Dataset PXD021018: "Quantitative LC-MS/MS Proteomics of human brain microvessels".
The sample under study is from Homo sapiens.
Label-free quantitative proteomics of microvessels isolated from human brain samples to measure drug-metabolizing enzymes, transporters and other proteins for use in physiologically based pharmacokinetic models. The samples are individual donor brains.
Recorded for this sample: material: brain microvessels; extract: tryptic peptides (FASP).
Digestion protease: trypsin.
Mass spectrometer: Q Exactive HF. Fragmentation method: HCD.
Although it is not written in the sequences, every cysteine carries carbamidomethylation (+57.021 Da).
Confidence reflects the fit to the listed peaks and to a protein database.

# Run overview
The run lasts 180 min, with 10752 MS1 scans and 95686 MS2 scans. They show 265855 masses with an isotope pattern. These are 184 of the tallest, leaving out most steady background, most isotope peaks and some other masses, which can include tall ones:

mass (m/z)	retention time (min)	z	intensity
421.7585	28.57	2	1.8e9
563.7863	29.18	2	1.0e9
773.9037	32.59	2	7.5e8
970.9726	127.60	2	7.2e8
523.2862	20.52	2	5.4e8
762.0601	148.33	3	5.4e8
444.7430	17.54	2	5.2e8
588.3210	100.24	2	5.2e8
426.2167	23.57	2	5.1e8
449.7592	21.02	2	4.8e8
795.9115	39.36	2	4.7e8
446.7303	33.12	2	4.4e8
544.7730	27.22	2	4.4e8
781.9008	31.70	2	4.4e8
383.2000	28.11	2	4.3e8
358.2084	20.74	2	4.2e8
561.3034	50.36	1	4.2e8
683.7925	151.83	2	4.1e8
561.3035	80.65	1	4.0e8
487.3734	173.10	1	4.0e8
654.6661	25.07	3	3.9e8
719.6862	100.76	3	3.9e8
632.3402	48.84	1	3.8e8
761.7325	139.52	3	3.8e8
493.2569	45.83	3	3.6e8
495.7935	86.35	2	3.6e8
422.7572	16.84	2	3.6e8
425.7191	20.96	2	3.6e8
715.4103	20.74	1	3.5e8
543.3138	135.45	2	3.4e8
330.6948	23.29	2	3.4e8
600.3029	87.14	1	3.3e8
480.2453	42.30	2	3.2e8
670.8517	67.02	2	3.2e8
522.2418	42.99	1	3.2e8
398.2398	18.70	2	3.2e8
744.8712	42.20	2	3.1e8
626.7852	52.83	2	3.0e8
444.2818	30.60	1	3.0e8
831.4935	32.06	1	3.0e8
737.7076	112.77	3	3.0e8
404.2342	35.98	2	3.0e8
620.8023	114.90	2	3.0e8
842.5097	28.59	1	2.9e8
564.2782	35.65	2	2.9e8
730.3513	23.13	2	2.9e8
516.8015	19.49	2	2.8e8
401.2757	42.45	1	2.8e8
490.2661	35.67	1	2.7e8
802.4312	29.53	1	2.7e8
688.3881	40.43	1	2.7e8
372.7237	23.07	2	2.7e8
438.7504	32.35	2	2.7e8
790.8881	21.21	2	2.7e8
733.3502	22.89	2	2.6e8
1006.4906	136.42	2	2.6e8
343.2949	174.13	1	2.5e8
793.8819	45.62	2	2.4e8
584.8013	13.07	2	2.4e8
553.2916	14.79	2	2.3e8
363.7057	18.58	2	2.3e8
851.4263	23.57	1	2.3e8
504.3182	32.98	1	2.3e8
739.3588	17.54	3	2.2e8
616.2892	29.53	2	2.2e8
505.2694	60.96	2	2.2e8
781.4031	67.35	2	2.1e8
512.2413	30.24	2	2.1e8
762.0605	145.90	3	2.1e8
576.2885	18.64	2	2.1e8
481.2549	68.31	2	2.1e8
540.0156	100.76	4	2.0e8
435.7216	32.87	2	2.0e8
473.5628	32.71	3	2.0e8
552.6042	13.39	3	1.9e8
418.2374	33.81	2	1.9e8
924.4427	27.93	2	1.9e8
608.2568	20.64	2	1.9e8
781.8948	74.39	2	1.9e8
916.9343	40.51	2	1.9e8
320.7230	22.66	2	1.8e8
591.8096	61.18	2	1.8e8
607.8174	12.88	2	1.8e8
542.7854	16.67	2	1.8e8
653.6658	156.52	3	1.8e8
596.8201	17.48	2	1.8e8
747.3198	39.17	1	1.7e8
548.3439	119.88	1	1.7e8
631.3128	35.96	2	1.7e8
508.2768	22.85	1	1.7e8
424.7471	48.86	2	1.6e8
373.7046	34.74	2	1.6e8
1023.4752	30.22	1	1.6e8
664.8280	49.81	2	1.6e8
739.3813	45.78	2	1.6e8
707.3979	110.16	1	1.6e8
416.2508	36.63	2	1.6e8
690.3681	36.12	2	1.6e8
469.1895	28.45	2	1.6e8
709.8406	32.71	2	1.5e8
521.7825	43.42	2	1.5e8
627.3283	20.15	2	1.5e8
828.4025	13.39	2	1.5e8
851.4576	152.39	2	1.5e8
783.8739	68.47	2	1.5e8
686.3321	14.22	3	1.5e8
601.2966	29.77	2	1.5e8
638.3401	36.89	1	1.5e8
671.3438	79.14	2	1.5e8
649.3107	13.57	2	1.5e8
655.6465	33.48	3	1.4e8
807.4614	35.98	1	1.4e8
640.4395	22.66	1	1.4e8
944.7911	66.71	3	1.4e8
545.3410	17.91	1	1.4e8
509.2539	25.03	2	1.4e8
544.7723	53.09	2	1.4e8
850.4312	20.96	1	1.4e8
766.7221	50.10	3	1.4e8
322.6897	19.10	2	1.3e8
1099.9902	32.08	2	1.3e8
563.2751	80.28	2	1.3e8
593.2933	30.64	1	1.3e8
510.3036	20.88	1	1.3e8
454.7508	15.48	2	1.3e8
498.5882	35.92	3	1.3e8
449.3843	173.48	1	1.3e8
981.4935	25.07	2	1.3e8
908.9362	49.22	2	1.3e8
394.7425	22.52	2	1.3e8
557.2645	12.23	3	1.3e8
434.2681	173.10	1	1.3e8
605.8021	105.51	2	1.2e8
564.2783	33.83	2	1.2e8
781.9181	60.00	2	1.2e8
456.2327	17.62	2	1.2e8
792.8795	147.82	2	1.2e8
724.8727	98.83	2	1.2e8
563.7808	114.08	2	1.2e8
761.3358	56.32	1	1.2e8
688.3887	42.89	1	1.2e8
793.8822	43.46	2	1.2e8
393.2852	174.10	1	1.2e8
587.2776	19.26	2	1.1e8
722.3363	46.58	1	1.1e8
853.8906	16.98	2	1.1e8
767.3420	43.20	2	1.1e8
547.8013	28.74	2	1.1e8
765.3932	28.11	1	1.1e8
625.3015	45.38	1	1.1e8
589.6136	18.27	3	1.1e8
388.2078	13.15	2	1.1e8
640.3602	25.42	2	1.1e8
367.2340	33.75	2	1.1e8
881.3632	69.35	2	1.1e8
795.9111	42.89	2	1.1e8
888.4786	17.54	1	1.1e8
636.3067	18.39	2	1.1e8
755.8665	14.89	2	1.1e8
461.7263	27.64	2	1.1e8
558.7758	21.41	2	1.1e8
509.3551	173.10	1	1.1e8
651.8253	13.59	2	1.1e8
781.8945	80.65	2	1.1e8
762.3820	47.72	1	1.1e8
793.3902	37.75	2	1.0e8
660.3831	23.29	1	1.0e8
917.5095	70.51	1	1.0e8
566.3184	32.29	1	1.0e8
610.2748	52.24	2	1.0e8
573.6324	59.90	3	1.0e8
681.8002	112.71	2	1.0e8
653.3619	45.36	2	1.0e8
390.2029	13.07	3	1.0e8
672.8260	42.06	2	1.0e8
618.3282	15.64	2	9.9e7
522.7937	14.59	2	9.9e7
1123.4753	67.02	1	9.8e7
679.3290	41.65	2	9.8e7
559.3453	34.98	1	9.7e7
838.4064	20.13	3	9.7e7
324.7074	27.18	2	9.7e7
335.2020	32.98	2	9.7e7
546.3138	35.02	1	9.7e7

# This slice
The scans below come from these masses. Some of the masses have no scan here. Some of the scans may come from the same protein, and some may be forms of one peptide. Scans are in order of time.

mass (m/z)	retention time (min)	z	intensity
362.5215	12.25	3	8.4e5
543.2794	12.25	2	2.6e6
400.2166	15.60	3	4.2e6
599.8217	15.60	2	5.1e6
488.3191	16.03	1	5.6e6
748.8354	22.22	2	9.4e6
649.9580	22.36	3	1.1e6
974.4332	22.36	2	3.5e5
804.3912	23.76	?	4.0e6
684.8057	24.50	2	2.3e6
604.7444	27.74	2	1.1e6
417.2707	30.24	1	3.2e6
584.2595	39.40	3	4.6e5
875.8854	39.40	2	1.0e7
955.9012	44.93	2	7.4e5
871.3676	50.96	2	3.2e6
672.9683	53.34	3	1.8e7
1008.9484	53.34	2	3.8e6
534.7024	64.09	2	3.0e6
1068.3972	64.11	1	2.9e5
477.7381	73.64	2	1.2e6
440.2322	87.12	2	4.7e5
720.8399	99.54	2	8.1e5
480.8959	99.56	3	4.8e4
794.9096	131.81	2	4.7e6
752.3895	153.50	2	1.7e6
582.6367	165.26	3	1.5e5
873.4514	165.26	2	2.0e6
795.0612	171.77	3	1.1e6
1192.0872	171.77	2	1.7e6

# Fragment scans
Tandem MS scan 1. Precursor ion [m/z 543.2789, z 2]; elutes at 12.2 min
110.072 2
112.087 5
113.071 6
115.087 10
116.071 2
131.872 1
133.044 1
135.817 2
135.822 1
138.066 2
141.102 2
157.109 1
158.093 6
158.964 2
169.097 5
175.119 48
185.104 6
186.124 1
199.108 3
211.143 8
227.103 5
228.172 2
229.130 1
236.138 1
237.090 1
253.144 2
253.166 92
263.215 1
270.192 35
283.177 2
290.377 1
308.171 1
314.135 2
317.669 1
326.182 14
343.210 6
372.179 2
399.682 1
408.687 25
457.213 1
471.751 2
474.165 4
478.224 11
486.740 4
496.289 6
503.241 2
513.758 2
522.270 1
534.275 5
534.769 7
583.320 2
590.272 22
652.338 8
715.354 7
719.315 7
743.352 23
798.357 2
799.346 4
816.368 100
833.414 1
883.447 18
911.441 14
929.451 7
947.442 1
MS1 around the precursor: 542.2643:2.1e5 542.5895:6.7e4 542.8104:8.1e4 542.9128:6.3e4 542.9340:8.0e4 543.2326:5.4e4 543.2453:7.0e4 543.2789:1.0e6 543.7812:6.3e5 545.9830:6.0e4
Assigned peaks: 175.119 y1, 343.210 y3, 503.241 y4, 590.272 y5, 719.315 y6, 816.368 y7, 408.687 y7 2+, 486.740 y8 2+, 270.192 b2, 496.289 b4, 583.320 b5, 743.352 b6, 372.179 b6 2+, 911.441 b8, 157.109 y1-H2O, 158.093 y1-NH3, 229.130 y2-NH3, 326.182 y3-NH3, 798.357 y7-H2O, 799.346 y7-NH3, 399.682 y7-H2O 2+, 478.224 y8-NH3 2+, 253.166 b2-NH3, 715.354 a6, 883.447 a8, 534.275 p-H2O 2+, 534.769 p-NH3 2+, 141.102 internal-PA-CO, 169.097 internal-PA, 199.108 internal-PE-CO, 227.103 internal-PE, 314.135 internal-PES, 474.165 internal-PESC, 112.087 Imm-R-NH3, 133.044 Imm-C(cam)
Possible identities:
#1 LRPESCPAR (0.99)

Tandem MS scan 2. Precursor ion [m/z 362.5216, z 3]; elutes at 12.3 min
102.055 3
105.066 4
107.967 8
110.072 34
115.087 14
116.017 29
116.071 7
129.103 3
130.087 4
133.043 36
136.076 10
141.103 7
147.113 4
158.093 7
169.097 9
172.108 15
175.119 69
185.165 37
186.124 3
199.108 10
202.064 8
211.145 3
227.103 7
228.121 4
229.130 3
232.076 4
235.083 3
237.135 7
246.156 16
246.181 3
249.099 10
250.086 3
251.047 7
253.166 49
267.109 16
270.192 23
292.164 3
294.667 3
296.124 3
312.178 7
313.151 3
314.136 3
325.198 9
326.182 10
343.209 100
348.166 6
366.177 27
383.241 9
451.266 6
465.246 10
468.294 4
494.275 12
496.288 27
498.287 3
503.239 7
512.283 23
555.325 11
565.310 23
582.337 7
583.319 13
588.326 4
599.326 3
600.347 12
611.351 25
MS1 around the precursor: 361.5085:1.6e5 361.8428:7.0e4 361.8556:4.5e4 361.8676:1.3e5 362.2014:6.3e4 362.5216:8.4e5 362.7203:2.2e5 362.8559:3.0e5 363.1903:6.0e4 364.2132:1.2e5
The same neutral mass as scan 1, at another charge and at about the same time. Recurring here: that scan's b2, b4, b5, y1, y3 and y4.
Assigned peaks: 175.119 y1, 246.156 y2, 343.209 y3, 172.108 y3 2+, 503.239 y4, 270.192 b2, 496.288 b4, 583.319 b5, 292.164 b5 2+, 158.093 y1-NH3, 229.130 y2-NH3, 325.198 y3-H2O, 326.182 y3-NH3, 253.166 b2-NH3, 565.310 b5-H2O, 468.294 a4, 555.325 a5, 141.103 internal-PA-CO, 169.097 internal-PA, 199.108 internal-PE-CO, 227.103 internal-PE, 296.124 internal-PES-H2O, 314.136 internal-PES, 102.055 Imm-E, 133.043 Imm-C(cam)
Possible identities:
#1 LRPESCPAR (0.99)

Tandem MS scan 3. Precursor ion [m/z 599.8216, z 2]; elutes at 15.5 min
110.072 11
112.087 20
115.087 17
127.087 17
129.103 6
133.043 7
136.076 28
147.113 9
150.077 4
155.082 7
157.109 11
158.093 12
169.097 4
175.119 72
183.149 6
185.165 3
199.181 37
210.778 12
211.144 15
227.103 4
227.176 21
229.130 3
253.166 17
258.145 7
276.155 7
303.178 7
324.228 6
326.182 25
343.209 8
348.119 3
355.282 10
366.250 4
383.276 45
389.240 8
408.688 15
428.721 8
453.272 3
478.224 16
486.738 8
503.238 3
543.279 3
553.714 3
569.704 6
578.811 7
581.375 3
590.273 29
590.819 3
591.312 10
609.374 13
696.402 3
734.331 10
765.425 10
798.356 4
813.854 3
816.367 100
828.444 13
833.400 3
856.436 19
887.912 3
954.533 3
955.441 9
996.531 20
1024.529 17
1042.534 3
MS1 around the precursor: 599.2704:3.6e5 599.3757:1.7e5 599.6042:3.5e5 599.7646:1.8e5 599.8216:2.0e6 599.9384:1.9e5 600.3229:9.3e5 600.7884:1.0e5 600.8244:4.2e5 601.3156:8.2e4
Compared with scan 1, the neutral mass is about 113.09 Da heavier. Shared peaks include scan 1's y1, y3, y4, y5, y7, y7 2+ and y8 2+. Shifted by that mass, divided by the ion's charge: that scan's b2 to 383.276 (b3 here), b4 to 609.374 (b5 here), b5 to 696.402 (b6 here), b6 to 856.436 (b7 here), b6 2+ to 428.721 (b7 2+ here).
Assigned peaks: 175.119 y1, 343.209 y3, 503.238 y4, 590.273 y5, 816.367 y7, 408.688 y7 2+, 486.738 y8 2+, 543.279 y9 2+, 227.176 b2, 383.276 b3, 609.374 b5, 696.402 b6, 856.436 b7, 428.721 b7 2+, 1024.529 b9, 157.109 y1-H2O, 158.093 y1-NH3, 229.130 y2-NH3, 326.182 y3-NH3, 798.356 y7-H2O, 955.441 y8-NH3, 478.224 y8-NH3 2+, 366.250 b3-NH3, 199.181 a2, 355.282 a3, 581.375 a5, 828.444 a7, 996.531 a9, 590.819 p-H2O 2+, 591.312 p-NH3 2+, 169.097 internal-PA, 227.103 internal-PE, 112.087 Imm-R-NH3, 133.043 Imm-C(cam)
Possible identities:
#1 LLRPESCPAR (0.99)

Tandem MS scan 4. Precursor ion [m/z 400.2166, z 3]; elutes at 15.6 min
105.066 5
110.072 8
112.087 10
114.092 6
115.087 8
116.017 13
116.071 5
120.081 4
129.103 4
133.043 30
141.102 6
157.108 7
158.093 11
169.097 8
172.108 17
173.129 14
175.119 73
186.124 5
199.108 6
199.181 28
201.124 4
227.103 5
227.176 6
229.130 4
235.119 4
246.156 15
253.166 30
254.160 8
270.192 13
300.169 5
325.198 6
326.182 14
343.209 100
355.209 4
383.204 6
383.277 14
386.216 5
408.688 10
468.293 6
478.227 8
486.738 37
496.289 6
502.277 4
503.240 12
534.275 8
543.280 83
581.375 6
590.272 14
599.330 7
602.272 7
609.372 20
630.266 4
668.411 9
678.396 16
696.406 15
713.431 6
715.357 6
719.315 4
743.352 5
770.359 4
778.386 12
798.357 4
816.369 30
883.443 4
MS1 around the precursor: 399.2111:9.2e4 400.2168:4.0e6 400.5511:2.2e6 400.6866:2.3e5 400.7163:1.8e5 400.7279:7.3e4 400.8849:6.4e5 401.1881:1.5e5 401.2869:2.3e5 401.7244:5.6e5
The same neutral mass as scan 3, at another charge and at about the same time. Shared peaks include scan 3's y1, y3, y4, y5, y7, y7 2+, y8 2+ and y9 2+.
Assigned peaks: 175.119 y1, 246.156 y2, 343.209 y3, 172.108 y3 2+, 503.240 y4, 590.272 y5, 719.315 y6, 816.369 y7, 408.688 y7 2+, 486.738 y8 2+, 543.280 y9 2+, 227.176 b2, 383.277 b3, 609.372 b5, 696.406 b6, 157.108 y1-H2O, 158.093 y1-NH3, 229.130 y2-NH3, 325.198 y3-H2O, 326.182 y3-NH3, 798.357 y7-H2O, 478.227 y8-NH3 2+, 534.275 y9-H2O 2+, 678.396 b6-H2O, 199.181 a2, 581.375 a5, 668.411 a6, 141.102 internal-PA-CO, 169.097 internal-PA, 199.108 internal-PE-CO, 227.103 internal-PE, 254.160 internal-RP, 270.192 internal-LR, 383.204 internal-RPE, 496.289 internal-LRPE, 112.087 Imm-R-NH3, 133.043 Imm-C(cam)
Possible identities:
#1 LLRPESCPAR (0.99)

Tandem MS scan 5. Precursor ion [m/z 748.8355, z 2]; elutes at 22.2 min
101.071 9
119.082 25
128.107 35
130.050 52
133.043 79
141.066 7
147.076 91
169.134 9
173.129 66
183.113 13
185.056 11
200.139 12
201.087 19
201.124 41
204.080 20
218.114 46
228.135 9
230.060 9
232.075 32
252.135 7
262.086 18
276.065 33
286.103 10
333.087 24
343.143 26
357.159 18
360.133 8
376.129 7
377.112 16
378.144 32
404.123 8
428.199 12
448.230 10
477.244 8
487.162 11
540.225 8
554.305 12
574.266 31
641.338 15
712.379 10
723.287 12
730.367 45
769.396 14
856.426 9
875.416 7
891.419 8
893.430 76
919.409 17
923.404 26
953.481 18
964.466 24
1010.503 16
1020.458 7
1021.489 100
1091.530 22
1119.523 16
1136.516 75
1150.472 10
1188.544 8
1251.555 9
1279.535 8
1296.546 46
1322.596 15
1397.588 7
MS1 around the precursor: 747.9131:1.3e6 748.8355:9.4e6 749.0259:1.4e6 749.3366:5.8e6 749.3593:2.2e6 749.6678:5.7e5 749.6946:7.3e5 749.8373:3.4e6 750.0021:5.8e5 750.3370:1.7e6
Assigned peaks: 147.076 y1, 218.114 y2, 378.144 y3, 574.266 y5, 730.367 y6, 893.430 y7, 964.466 y8, 1021.489 y9, 1136.516 y10, 1296.546 y11, 1397.588 y12, 201.124 b2, 923.404 b8, 1020.458 b9, 1119.523 b10, 130.050 y1-NH3, 201.087 y2-NH3, 360.133 y3-H2O, 183.113 b2-H2O, 343.143 b3-H2O, 173.129 a2, 1091.530 a10, 204.080 internal-CA-CO, 232.075 internal-CA, 262.086 internal-TC, 276.065 internal-CD, 333.087 internal-CDG, 357.159 internal-PVC, 377.112 internal-TCD, 404.123 internal-CDGA, 428.199 internal-PVCA, 448.230 internal-GAYR, 101.071 Imm-Q, 133.043 Imm-C(cam)
Possible identities:
#1 VTCDGAYRPVCAQ (0.99)

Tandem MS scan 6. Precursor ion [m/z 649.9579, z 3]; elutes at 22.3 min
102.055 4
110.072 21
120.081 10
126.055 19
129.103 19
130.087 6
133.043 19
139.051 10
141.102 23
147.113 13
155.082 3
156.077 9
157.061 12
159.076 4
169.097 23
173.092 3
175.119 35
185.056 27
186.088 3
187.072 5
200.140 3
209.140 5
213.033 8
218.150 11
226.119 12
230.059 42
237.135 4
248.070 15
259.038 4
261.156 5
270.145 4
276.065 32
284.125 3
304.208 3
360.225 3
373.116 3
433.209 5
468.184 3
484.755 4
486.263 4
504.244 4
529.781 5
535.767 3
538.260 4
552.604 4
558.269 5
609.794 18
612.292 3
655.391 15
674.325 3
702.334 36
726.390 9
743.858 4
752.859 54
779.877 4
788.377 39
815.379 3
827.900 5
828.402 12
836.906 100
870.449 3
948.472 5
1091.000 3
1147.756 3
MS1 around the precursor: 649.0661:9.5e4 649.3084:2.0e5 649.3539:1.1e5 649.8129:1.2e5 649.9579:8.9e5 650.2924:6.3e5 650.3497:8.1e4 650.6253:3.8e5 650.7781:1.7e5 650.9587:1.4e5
Assigned peaks: 175.119 y1, 655.391 y7, 486.263 y9 2+, 529.781 y10 2+, 609.794 y11 2+, 702.334 y13 2+, 752.859 y14 2+, 788.377 y15 2+, 836.906 y16 2+, 558.269 y16 3+, 276.065 b2, 373.116 b3, 743.858 y14-H2O 2+, 827.900 y16-H2O 2+, 133.043 a1, 248.070 a2, 141.102 internal-PA-CO, 155.082 internal-PG, 159.076 internal-TG, 169.097 internal-PA, 173.092 internal-AT, 186.088 internal-GQ, 270.145 internal-PAT, 284.125 internal-DPA
Possible identities:
#1 CDPATGQCSCRPGVGGLR (0.99)

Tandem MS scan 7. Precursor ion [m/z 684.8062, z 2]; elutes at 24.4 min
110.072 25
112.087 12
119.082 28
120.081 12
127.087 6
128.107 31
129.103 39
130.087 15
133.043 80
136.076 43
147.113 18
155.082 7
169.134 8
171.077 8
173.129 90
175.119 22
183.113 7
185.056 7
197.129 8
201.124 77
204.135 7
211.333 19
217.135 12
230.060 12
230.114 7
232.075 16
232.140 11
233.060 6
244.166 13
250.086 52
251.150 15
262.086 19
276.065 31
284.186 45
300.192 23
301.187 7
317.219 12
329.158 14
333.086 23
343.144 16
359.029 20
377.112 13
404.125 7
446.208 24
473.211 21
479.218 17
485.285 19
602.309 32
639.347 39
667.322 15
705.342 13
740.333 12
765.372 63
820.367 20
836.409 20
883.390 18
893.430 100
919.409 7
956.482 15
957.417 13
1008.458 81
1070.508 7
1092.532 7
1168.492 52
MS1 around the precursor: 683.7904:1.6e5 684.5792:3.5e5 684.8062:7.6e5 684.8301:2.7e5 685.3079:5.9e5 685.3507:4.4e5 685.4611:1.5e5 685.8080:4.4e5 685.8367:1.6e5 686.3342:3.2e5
Relative to scan 5, this peptide measures about 128.06 Da lighter. Shared peaks include scan 5's b2. Moved by the same mass: scan 5's y3 to 250.086 (y2 here), y5 to 446.208 (y4 here), y6 to 602.309 (y5 here), y7 to 765.372 (y6 here), y8 to 836.409 (y7 here).
Assigned peaks: 250.086 y2, 446.208 y4, 602.309 y5, 765.372 y6, 836.409 y7, 893.430 y8, 1008.458 y9, 1168.492 y10, 201.124 b2, 232.075 y2-H2O, 183.113 b2-H2O, 343.144 b3-H2O, 173.129 a2, 169.134 internal-PV-CO, 197.129 internal-PV, 262.086 internal-TC, 276.065 internal-CD, 333.086 internal-CDG, 377.112 internal-TCD, 404.125 internal-CDGA, 112.087 Imm-R-NH3, 133.043 Imm-C(cam), 136.076 Imm-Y
Possible identities:
#1 VTCDGAYRPVCA (0.99)

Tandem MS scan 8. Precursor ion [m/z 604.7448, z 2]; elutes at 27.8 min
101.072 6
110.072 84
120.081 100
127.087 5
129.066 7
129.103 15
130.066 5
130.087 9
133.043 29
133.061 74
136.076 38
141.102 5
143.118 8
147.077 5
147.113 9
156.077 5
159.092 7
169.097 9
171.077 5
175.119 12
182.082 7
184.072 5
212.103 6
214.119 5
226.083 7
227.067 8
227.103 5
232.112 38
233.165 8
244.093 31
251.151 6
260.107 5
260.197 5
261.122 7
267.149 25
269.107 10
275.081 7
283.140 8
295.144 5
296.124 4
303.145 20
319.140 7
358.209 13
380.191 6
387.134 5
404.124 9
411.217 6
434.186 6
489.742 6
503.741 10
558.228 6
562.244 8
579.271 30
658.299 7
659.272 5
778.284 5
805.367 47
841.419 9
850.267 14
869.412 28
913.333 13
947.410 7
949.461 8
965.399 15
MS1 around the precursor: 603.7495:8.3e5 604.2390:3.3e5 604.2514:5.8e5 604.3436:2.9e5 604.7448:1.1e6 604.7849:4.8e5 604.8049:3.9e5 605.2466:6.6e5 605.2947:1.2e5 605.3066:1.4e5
Assigned peaks: 579.271 y4, 805.367 y6, 965.399 y7, 244.093 b2, 404.124 b3, 562.244 y4-NH3, 226.083 b2-H2O, 227.067 b2-NH3, 387.134 internal-CPE, 101.072 Imm-Q, 120.081 Imm-F, 133.043 Imm-C(cam)
Possible identities:
#1 DQCPEPCRF (0.50)

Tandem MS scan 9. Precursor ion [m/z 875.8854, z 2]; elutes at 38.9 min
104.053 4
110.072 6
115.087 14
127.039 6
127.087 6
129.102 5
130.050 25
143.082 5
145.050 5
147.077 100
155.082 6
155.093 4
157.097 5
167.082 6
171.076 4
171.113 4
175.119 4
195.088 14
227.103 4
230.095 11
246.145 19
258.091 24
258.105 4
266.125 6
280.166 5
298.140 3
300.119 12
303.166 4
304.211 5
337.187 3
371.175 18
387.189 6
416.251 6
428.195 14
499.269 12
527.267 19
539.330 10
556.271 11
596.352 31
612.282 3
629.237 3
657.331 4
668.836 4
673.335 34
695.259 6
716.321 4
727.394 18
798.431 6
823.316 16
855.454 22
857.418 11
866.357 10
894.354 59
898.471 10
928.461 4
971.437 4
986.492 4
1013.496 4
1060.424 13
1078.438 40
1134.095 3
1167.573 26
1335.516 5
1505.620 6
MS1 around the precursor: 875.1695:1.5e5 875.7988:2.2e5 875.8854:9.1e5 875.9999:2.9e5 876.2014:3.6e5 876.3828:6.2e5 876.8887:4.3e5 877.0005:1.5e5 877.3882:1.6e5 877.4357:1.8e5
Assigned peaks: 147.077 y1, 246.145 y2, 303.166 y3, 416.251 y4, 673.335 y6, 857.418 y8, 928.461 y9, 266.125 b2, 695.259 b6, 823.316 b7, 894.354 b8, 1078.438 b10, 1335.516 b12, 1505.620 b14, 130.050 y1-NH3, 1060.424 b10-H2O, 866.357 a8, 127.087 internal-GP-CO, 129.102 internal-GV-CO, 155.082 internal-GP, 157.097 internal-GV, 171.113 internal-LG, 230.095 internal-PC-CO, 258.091 internal-PC, 371.175 internal-PCL, 428.195 internal-PCLG, 527.267 internal-PCLGV, 612.282 internal-PSPCLG, 110.072 Imm-H
Possible identities:
#1 HQGPCDQAPSPCLGVQ (0.99)

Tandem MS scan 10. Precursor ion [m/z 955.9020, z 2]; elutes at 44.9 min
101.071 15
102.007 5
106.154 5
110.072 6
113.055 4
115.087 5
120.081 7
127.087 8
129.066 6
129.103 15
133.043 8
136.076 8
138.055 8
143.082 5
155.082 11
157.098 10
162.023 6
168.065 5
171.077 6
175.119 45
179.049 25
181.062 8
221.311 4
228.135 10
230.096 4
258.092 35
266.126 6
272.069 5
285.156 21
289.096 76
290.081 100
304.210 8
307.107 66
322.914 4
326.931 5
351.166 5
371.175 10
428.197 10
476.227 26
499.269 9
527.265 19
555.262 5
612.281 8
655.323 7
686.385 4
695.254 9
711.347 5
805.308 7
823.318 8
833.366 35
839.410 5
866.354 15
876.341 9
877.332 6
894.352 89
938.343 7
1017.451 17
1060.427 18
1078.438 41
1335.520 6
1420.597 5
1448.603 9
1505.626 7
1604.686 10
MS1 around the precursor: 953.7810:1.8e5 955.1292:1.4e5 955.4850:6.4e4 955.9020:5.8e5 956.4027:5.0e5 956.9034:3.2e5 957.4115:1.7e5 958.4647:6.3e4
Against scan 9, this peptide measures about 160.03 Da heavier. Shared peaks include that scan's b2, b6, b7, b8, b10, b12 and b14. Moved by the same mass: scan 9's y1 to 307.107 (y2 here), y6 to 833.366 (y7 here), y8 to 1017.451 (y9 here).
Assigned peaks: 179.049 y1, 307.107 y2, 833.366 y7, 1017.451 y9, 266.126 b2, 695.254 b6, 823.318 b7, 894.352 b8, 1078.438 b10, 1335.520 b12, 1448.603 b13, 1505.626 b14, 1604.686 b15, 289.096 y2-H2O, 290.081 y2-NH3, 805.308 b7-H2O, 876.341 b8-H2O, 877.332 b8-NH3, 1060.427 b10-H2O, 866.354 a8, 127.087 internal-GP-CO, 129.103 internal-GV-CO, 155.082 internal-GP, 157.098 internal-GV, 228.135 internal-VQ, 230.096 internal-PC-CO, 258.092 internal-PC, 285.156 internal-GVQ, 371.175 internal-PCL, 428.197 internal-PCLG, 527.265 internal-PCLGV, 555.262 internal-PSPCL, 612.281 internal-PSPCLG, 655.323 internal-PCLGVQ, 101.071 Imm-Q, 110.072 Imm-H, 133.043 Imm-C(cam)
Possible identities:
#1 HQGPCDQAPSPCLGVQC (0.99)

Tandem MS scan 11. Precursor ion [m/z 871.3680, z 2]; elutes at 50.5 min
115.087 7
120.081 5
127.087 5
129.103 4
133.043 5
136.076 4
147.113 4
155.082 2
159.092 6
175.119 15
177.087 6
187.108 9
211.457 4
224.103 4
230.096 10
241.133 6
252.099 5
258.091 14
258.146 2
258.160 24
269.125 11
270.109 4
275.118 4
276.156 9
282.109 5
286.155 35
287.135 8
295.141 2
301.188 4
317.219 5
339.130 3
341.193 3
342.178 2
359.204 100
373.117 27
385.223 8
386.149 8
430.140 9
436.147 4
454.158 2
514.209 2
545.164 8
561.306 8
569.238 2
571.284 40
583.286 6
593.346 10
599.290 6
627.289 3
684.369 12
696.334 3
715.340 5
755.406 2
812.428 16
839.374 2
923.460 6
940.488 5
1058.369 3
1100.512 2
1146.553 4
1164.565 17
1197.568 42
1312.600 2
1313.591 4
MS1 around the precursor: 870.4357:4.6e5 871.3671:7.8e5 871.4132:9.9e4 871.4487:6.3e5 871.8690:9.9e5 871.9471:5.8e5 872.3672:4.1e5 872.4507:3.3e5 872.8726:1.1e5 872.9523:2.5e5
Assigned peaks: 175.119 y1, 359.204 y3, 571.284 y5, 684.369 y6, 755.406 y7, 812.428 y8, 940.488 y9, 1100.512 y10, 1197.568 y11, 599.290 y11 2+, 1312.600 y12, 270.109 b3, 430.140 b4, 545.164 b5, 1058.369 b10, 341.193 y3-H2O, 342.178 y3-NH3, 923.460 y9-NH3, 252.099 b3-H2O, 127.087 internal-GP-CO, 155.082 internal-GP, 230.096 internal-PC-CO, 258.091 internal-PC, 373.117 internal-PCD, 386.149 internal-PCQ, 514.209 internal-PCQGA, 627.289 internal-PCQGAL, 133.043 Imm-C(cam)
Possible identities:
#1 DGPCDPCQGALPDPSR (0.99)

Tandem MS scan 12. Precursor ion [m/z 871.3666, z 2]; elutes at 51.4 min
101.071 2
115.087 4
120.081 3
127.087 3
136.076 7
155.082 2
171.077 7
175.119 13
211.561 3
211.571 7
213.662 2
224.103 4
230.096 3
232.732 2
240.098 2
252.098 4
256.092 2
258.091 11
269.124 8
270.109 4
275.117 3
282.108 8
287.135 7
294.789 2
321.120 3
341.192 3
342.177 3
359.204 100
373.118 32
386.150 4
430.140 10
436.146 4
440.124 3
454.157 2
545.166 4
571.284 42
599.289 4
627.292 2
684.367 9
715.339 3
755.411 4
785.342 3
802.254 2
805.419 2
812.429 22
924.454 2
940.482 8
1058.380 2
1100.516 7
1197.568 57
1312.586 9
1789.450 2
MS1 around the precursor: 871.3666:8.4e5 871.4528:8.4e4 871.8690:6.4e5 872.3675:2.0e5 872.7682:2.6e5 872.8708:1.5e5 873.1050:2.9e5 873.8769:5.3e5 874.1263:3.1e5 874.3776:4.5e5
Same precursor as scan 11. The peaks in common include that scan's y6, y7, y8, y9, y10, y11, y11 2+ and y12.
Assigned peaks: 175.119 y1, 359.204 y3, 571.284 y5, 684.367 y6, 755.411 y7, 812.429 y8, 940.482 y9, 1100.516 y10, 1197.568 y11, 599.289 y11 2+, 1312.586 y12, 785.342 y14 2+, 270.109 b3, 430.140 b4, 545.166 b5, 802.254 b7, 341.192 y3-H2O, 342.177 y3-NH3, 252.098 b3-H2O, 127.087 internal-GP-CO, 155.082 internal-GP, 230.096 internal-PC-CO, 258.091 internal-PC, 373.118 internal-PCD, 386.150 internal-PCQ, 627.292 internal-PCQGAL, 101.071 Imm-Q
Possible identities:
#1 DGPCDPCQGALPDPSR (0.99)

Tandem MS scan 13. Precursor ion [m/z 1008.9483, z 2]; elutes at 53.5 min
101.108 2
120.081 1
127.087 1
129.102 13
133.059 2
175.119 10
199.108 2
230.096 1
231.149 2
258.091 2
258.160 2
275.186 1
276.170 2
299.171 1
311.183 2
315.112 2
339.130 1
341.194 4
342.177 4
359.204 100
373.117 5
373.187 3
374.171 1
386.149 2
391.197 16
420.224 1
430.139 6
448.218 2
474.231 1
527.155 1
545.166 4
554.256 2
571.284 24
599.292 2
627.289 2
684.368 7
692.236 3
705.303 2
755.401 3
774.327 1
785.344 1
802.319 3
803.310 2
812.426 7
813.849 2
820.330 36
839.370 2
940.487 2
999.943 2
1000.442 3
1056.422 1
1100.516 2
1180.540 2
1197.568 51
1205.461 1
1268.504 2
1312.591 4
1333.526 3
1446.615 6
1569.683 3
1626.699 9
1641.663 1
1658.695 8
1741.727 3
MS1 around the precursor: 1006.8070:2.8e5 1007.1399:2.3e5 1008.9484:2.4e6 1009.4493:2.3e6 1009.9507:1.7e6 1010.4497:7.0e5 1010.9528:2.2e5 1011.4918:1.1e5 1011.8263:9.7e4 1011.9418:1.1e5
Compared with scan 11, the neutral mass is about 275.16 Da heavier. The peaks in common include scan 11's y6, y7, y8, y9, y10, y11, y11 2+ and y12. Moved by the same mass: that scan's b4 to 705.303 (b6 here), b5 to 820.330 (b7 here), b10 to 1333.526 (b12 here).
Assigned peaks: 175.119 y1, 359.204 y3, 474.231 y4, 571.284 y5, 684.368 y6, 755.401 y7, 812.426 y8, 940.487 y9, 1100.516 y10, 1197.568 y11, 599.292 y11 2+, 1312.591 y12, 1569.683 y14, 785.344 y14 2+, 1626.699 y15, 813.849 y15 2+, 1741.727 y16, 276.170 b2, 391.197 b3, 448.218 b4, 705.303 b6, 820.330 b7, 1205.461 b10, 1333.526 b12, 1446.615 b13, 1658.695 b15, 341.194 y3-H2O, 342.177 y3-NH3, 554.256 y5-NH3, 1180.540 y11-NH3, 258.160 b2-H2O, 373.187 b3-H2O, 374.171 b3-NH3, 802.319 b7-H2O, 803.310 b7-NH3, 1641.663 b15-NH3, 101.108 a1, 420.224 a4, 999.943 p-H2O 2+, 1000.442 p-NH3 2+, 230.096 internal-PC-CO, 258.091 internal-PC, 315.112 internal-GPC, 373.117 internal-PCD, 386.149 internal-PCQ, 430.139 internal-DGPC, 627.289 internal-PCQGAL, 120.081 Imm-F
Possible identities:
#1 KFDGPCDPCQGALPDPSR (0.99)

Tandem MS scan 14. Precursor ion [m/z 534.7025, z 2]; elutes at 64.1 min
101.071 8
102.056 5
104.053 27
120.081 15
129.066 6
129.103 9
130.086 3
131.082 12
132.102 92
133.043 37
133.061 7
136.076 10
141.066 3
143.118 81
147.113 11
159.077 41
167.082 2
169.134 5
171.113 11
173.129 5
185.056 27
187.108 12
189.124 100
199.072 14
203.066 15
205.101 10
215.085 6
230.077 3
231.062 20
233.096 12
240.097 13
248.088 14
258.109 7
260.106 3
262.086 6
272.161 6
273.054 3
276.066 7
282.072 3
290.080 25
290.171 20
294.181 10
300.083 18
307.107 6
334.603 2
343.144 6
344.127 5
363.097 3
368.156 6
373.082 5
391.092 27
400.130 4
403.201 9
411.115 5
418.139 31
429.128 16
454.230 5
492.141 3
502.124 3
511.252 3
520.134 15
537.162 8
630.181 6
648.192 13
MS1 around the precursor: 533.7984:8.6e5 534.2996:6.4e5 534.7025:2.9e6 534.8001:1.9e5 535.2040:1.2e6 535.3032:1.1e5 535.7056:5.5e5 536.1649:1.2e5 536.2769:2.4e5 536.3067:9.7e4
Assigned peaks: 132.102 y1, 189.124 y2, 290.171 y3, 231.062 b2, 391.092 b3, 520.134 b4, 648.192 b5, 171.113 y2-H2O, 272.161 y3-H2O, 403.201 y4-H2O, 373.082 b3-H2O, 502.124 b4-H2O, 630.181 b5-H2O, 203.066 a2, 363.097 a3, 492.141 a4, 400.130 internal-CEQ-H2O, 418.139 internal-CEQ, 101.071 Imm-Q, 102.056 Imm-E, 104.053 Imm-M, 133.043 Imm-C(cam)
Possible identities:
#1 DDCEQMTGL (0.99)

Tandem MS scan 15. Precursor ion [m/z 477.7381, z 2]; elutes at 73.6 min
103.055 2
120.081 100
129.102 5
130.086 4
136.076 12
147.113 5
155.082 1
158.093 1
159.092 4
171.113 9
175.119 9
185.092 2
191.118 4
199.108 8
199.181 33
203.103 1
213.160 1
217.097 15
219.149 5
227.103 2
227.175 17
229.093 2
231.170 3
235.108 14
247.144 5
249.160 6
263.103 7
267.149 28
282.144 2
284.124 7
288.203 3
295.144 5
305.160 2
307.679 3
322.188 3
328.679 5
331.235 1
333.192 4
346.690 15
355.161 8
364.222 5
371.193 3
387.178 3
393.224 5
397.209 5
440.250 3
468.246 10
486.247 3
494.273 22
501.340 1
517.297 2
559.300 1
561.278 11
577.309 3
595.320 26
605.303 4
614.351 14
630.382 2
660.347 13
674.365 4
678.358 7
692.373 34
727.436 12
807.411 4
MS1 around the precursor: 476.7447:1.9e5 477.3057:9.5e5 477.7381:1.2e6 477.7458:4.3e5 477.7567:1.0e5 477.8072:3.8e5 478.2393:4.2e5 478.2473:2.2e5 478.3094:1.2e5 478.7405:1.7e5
Assigned peaks: 175.119 y1, 322.188 y2, 393.224 y3, 494.273 y4, 595.320 y5, 692.373 y6, 346.690 y6 2+, 263.103 b2, 158.093 y1-NH3, 305.160 y2-NH3, 577.309 y5-H2O, 674.365 y6-H2O, 235.108 a2, 171.113 internal-PT-CO, 185.092 internal-TT-H2O, 199.108 internal-PT, 203.103 internal-TT, 371.193 internal-PTTA, 120.081 Imm-F
Possible identities:
#1 FDPTTAFR (0.99)

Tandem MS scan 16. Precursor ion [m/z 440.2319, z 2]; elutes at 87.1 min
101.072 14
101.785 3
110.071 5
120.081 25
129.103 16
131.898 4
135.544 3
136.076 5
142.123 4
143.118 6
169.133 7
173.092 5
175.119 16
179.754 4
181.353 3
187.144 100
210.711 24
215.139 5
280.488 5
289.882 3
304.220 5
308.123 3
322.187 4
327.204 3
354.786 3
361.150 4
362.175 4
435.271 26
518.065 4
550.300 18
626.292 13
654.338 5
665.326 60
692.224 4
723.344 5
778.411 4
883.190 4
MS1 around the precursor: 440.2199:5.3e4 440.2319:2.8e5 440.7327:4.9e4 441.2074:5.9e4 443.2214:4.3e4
Assigned peaks: 175.119 y1, 322.187 y2, 435.271 y3, 550.300 y4, 665.326 y5, 778.411 y6, 215.139 b2, 187.144 a2, 120.081 Imm-F
Possible identities:
#1 TLDDLFR (0.99)

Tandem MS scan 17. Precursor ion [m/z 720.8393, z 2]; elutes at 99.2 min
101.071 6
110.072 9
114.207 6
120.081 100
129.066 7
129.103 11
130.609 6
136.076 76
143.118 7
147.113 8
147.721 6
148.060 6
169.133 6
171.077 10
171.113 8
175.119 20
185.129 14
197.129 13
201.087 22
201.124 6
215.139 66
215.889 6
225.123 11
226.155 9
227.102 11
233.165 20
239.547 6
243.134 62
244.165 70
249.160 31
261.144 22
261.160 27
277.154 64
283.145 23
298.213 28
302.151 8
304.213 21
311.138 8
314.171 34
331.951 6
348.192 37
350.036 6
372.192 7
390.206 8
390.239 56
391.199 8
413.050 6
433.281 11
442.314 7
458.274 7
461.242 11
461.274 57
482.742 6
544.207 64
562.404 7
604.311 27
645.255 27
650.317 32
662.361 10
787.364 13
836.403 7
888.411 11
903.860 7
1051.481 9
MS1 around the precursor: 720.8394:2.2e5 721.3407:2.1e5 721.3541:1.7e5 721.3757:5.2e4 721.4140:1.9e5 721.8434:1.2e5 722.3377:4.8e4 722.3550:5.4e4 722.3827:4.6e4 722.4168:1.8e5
Assigned peaks: 147.113 y1, 244.165 y2, 787.364 y7, 888.411 y8, 1051.481 y9, 243.134 b2, 390.206 b3, 129.103 y1-H2O, 226.155 y2-H2O, 225.123 b2-H2O, 372.192 b3-H2O, 215.139 a2, 544.207 internal-PEMAD, 120.081 Imm-F, 136.076 Imm-Y
Possible identities:
#1 ELFYTPEMADPK (0.99)

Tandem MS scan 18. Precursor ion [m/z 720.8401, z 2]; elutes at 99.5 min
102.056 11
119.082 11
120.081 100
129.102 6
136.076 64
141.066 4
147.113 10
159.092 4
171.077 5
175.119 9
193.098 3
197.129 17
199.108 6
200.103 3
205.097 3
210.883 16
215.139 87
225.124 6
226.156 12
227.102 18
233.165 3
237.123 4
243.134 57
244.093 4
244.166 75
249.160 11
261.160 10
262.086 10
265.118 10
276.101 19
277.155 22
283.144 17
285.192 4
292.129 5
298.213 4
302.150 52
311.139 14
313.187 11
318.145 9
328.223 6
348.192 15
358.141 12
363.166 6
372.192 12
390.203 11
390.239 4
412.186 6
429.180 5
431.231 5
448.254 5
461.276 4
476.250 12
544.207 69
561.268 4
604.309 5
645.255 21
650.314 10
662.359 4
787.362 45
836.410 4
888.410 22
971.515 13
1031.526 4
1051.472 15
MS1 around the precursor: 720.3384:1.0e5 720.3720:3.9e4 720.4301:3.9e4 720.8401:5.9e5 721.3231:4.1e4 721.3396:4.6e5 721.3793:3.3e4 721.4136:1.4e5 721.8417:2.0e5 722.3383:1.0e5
Same precursor as scan 17 and at about the same time. Recurring here: that scan's b2, b3, y1, y2, y7, y8 and y9.
Assigned peaks: 147.113 y1, 244.166 y2, 561.268 y5, 787.362 y7, 888.410 y8, 1051.472 y9, 243.134 b2, 390.203 b3, 129.102 y1-H2O, 226.156 y2-H2O, 225.124 b2-H2O, 372.192 b3-H2O, 102.056 a1, 215.139 a2, 199.108 internal-TP, 227.102 internal-PE, 233.165 internal-LF-CO, 237.123 internal-YT-CO, 261.160 internal-LF, 265.118 internal-YT, 283.144 internal-FY-CO, 311.139 internal-FY, 358.141 internal-PEM, 412.186 internal-FYT, 429.180 internal-PEMA, 544.207 internal-PEMAD, 120.081 Imm-F, 136.076 Imm-Y
Possible identities:
#1 ELFYTPEMADPK (0.99)

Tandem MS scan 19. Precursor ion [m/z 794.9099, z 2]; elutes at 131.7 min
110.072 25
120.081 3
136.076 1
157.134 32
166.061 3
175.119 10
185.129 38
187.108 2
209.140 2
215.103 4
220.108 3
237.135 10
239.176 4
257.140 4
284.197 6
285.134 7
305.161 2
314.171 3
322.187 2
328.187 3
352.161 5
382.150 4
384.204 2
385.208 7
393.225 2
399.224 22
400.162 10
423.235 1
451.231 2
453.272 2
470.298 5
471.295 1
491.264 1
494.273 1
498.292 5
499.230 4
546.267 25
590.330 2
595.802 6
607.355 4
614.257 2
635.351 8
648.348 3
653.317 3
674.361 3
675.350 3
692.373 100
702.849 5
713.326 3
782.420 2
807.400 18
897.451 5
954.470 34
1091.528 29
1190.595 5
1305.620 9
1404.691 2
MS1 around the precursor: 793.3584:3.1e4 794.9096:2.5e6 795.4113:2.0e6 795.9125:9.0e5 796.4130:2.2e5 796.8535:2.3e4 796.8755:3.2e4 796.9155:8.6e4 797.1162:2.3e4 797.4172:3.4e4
Compared with scan 15, the neutral mass is about 634.34 Da heavier. Recurring here: that scan's y1, y2, y3, y4 and y6. Moved by the same mass: scan 15's b2 to 897.451 (b8 here).
Assigned peaks: 175.119 y1, 322.187 y2, 393.225 y3, 494.273 y4, 692.373 y6, 807.400 y7, 954.470 y8, 1091.528 y9, 546.267 y9 2+, 1190.595 y10, 595.802 y10 2+, 1305.620 y11, 653.317 y11 2+, 1404.691 y12, 702.849 y12 2+, 185.129 b2, 284.197 b3, 399.224 b4, 498.292 b5, 635.351 b6, 782.420 b7, 897.451 b8, 305.161 y2-NH3, 674.361 y6-H2O, 675.350 y6-NH3, 157.134 a2, 470.298 a5, 607.355 a6, 187.108 internal-VD-CO, 209.140 internal-VH-CO, 215.103 internal-VD, 237.135 internal-VH, 257.140 internal-HF-CO, 285.134 internal-HF, 314.171 internal-VDV, 328.187 internal-IVD, 352.161 internal-DVH, 384.204 internal-VHF, 400.162 internal-HFD, 451.231 internal-VDVH, 499.230 internal-DVHF, 110.072 Imm-H, 120.081 Imm-F
Possible identities:
#1 AIVDVHFDPTTAFR (0.99)

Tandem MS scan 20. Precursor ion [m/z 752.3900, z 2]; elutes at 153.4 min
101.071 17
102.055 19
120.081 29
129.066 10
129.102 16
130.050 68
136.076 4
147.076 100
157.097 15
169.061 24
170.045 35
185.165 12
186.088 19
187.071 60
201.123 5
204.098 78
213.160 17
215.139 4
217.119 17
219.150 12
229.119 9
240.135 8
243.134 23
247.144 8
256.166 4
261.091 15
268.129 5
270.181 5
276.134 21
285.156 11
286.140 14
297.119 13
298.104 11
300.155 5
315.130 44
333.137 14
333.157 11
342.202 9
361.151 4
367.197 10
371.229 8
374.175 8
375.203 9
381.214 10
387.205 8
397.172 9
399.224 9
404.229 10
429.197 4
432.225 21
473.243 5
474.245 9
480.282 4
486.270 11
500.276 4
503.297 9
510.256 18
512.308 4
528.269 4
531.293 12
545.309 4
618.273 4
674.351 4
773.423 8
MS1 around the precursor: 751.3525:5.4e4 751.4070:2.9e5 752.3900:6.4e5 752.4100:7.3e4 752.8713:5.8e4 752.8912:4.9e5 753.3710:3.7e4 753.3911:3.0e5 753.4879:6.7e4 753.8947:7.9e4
Assigned peaks: 147.076 y1, 204.098 y2, 333.137 y3, 618.273 y6, 247.144 b2, 375.203 b3, 432.225 b4, 531.293 b5, 773.423 b7, 129.066 y1-H2O, 130.050 y1-NH3, 186.088 y2-H2O, 187.071 y2-NH3, 315.130 y3-H2O, 219.150 a2, 404.229 a4, 503.297 a5, 129.102 internal-GV-CO, 157.097 internal-GV, 185.165 internal-VL-CO, 201.123 internal-VE-CO, 213.160 internal-VL, 215.139 internal-LE-CO, 229.119 internal-VE, 243.134 internal-LE, 268.129 internal-EGV-H2O, 270.181 internal-GVL, 276.134 internal-FQ, 285.156 internal-QGV, 286.140 internal-EGV, 300.155 internal-LEG, 333.157 internal-FQG, 342.202 internal-VLE, 399.224 internal-GVLE, 429.197 internal-ELEG, 101.071 Imm-Q, 102.055 Imm-E, 120.081 Imm-F
Possible identities:
#1 VFQGVLELEGVEGQ (0.99)

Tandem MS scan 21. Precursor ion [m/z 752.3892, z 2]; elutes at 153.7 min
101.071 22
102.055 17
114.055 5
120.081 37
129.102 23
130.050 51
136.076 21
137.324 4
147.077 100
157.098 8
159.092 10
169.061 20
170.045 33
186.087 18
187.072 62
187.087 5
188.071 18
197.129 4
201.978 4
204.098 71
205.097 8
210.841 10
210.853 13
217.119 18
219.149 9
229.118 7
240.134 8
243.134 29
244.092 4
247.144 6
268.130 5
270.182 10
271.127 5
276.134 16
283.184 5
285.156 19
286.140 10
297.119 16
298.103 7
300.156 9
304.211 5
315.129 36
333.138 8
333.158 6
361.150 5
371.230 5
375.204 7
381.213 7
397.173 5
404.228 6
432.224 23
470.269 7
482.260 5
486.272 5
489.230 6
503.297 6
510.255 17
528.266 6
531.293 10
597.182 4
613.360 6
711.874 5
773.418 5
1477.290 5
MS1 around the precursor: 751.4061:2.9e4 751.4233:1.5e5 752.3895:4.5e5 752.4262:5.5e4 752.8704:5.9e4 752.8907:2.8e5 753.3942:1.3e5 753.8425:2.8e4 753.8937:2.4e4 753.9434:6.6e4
Same precursor as scan 20 and at about the same time. Shared peaks include that scan's b2, b3, b4, b5, b7, y1, y2 and y3.
Assigned peaks: 147.077 y1, 204.098 y2, 333.138 y3, 489.230 y5, 247.144 b2, 375.204 b3, 432.224 b4, 531.293 b5, 773.418 b7, 130.050 y1-NH3, 186.087 y2-H2O, 187.072 y2-NH3, 315.129 y3-H2O, 219.149 a2, 404.228 a4, 503.297 a5, 129.102 internal-GV-CO, 157.098 internal-GV, 229.118 internal-VE, 243.134 internal-LE, 268.130 internal-EGV-H2O, 270.182 internal-GVL, 276.134 internal-FQ, 285.156 internal-QGV, 286.140 internal-EGV, 300.156 internal-LEG, 333.158 internal-FQG, 101.071 Imm-Q, 102.055 Imm-E, 120.081 Imm-F
Possible identities:
#1 VFQGVLELEGVEGQ (0.99)

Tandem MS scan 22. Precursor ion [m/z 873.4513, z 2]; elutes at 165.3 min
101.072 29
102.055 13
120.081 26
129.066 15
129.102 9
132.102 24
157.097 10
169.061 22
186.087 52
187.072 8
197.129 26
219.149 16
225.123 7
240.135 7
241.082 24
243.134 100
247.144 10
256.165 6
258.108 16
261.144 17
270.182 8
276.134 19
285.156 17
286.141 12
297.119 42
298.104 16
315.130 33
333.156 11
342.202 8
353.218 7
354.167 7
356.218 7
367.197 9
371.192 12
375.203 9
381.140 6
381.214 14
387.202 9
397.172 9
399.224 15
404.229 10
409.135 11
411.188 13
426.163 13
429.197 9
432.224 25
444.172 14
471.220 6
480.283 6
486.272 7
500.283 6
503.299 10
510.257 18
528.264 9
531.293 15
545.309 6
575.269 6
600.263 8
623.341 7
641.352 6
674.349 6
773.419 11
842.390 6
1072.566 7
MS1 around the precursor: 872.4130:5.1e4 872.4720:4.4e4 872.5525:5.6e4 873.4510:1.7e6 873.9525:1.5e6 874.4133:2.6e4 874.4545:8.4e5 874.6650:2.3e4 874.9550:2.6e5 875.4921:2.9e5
Relative to scan 20, the neutral mass is about 242.12 Da heavier. Recurring here: scan 20's b2, b3, b4, b5 and b7. Moved by the same mass: scan 20's y3 to 575.269 (y5 here).
Assigned peaks: 132.102 y1, 261.144 y2, 575.269 y5, 247.144 b2, 375.203 b3, 432.224 b4, 531.293 b5, 773.419 b7, 1072.566 b10, 243.134 y2-H2O, 371.192 y3-H2O, 429.197 y4-NH3, 842.390 y8-H2O, 219.149 a2, 404.229 a4, 503.299 a5, 270.182 internal-GVL, 285.156 internal-QGV, 286.141 internal-EGV, 297.119 internal-EGQ-H2O, 315.130 internal-EGQ, 333.156 internal-FQG, 342.202 internal-VLE, 356.218 internal-LEL, 399.224 internal-GVLE, 444.172 internal-EGQE, 101.072 Imm-Q, 102.055 Imm-E, 120.081 Imm-F
Possible identities:
#1 VFQGVLELEGVEGQEL (0.99)

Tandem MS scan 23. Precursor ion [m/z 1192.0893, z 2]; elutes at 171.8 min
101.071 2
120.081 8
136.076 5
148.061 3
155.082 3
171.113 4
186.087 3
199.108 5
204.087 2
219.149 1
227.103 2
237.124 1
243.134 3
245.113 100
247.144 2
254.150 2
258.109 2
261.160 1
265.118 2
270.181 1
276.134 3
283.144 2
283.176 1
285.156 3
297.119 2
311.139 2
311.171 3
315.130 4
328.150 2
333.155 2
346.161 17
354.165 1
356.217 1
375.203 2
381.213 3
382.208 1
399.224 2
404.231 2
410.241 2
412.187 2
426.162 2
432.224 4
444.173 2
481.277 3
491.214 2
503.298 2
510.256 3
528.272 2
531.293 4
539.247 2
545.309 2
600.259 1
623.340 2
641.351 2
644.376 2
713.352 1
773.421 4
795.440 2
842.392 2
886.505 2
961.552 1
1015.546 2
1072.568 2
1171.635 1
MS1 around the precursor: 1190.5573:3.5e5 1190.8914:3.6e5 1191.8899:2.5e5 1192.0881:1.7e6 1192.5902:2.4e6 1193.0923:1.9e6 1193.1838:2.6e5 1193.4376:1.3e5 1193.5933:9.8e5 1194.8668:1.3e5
Against scan 22, the neutral mass is about 637.28 Da heavier. Shared peaks include scan 22's b2, b3, b4, b5, b7 and b10.
Assigned peaks: 148.061 y1, 245.113 y2, 346.161 y3, 247.144 b2, 375.203 b3, 432.224 b4, 531.293 b5, 644.376 b6, 773.421 b7, 886.505 b8, 1015.546 b9, 1072.568 b10, 1171.635 b11, 227.103 y2-H2O, 328.150 y3-H2O, 491.214 y4-H2O, 219.149 a2, 404.231 a4, 503.298 a5, 171.113 internal-TP-CO, 186.087 internal-QG, 199.108 internal-TP, 237.124 internal-YT-CO, 243.134 internal-LE, 258.109 internal-QE, 261.160 internal-LF, 265.118 internal-YT, 270.181 internal-GVL, 276.134 internal-FQ, 283.144 internal-FY-CO, 285.156 internal-QGV, 297.119 internal-EGQ-H2O, 311.139 internal-FY, 315.130 internal-EGQ, 333.155 internal-FQG, 356.217 internal-LEL, 399.224 internal-GVLE, 412.187 internal-FYT, 444.173 internal-EGQE, 101.071 Imm-Q, 120.081 Imm-F, 136.076 Imm-Y
Possible identities:
#1 VFQGVLELEGVEGQELFYTPE (0.99)

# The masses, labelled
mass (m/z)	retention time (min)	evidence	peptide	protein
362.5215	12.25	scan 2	LRPESCPAR	AGRN
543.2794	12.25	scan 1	LRPESCPAR	AGRN
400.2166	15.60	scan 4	LLRPESCPAR	AGRN
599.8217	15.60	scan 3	LLRPESCPAR	AGRN
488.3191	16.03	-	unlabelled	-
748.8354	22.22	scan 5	VTCDGAYRPVCAQ	AGRN
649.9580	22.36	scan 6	CDPATGQCSCRPGVGGLR	AGRN
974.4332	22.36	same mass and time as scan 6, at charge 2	CDPATGQCSCRPGVGGLR	AGRN
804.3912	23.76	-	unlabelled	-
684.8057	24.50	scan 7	VTCDGAYRPVCA	AGRN
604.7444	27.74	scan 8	DQCPEPCRF (uncertain)	AGRN, if the peptide is right
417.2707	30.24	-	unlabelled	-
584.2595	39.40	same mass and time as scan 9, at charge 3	HQGPCDQAPSPCLGVQ	AGRN
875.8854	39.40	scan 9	HQGPCDQAPSPCLGVQ	AGRN
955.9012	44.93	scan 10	HQGPCDQAPSPCLGVQC	AGRN
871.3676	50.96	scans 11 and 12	DGPCDPCQGALPDPSR	AGRN
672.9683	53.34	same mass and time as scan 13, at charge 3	KFDGPCDPCQGALPDPSR	AGRN
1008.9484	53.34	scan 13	KFDGPCDPCQGALPDPSR	AGRN
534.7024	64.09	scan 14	DDCEQMTGL	AGRN
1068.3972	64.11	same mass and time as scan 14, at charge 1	DDCEQMTGL	AGRN
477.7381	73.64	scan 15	FDPTTAFR	AGRN
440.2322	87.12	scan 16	TLDDLFR	AGRN
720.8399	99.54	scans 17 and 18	ELFYTPEMADPK	AGRN
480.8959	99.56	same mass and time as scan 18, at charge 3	ELFYTPEMADPK	AGRN
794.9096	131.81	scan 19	AIVDVHFDPTTAFR	AGRN
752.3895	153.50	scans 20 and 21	VFQGVLELEGVEGQ	AGRN
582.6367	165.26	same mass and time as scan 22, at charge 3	VFQGVLELEGVEGQEL	AGRN
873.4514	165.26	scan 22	VFQGVLELEGVEGQEL	AGRN
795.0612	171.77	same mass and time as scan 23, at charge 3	VFQGVLELEGVEGQELFYTPE	AGRN
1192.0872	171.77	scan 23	VFQGVLELEGVEGQELFYTPE	AGRN

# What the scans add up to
- Scans 1, 2, 3, 4, 5, 6, 7, 9, 10, 11, 12, 13, 14, 15, 16, 17, 18, 19, 20, 21, 22 and 23: 17 peptides of Agrin (AGRN, O00468). These scans cover residues 312-329, 343-352, 419-431, 457-473, 805-822, 857-865, 1133-1158, 1172-1178 and 1202-1215 of its 2068 residues. Scan 8 may belong here too.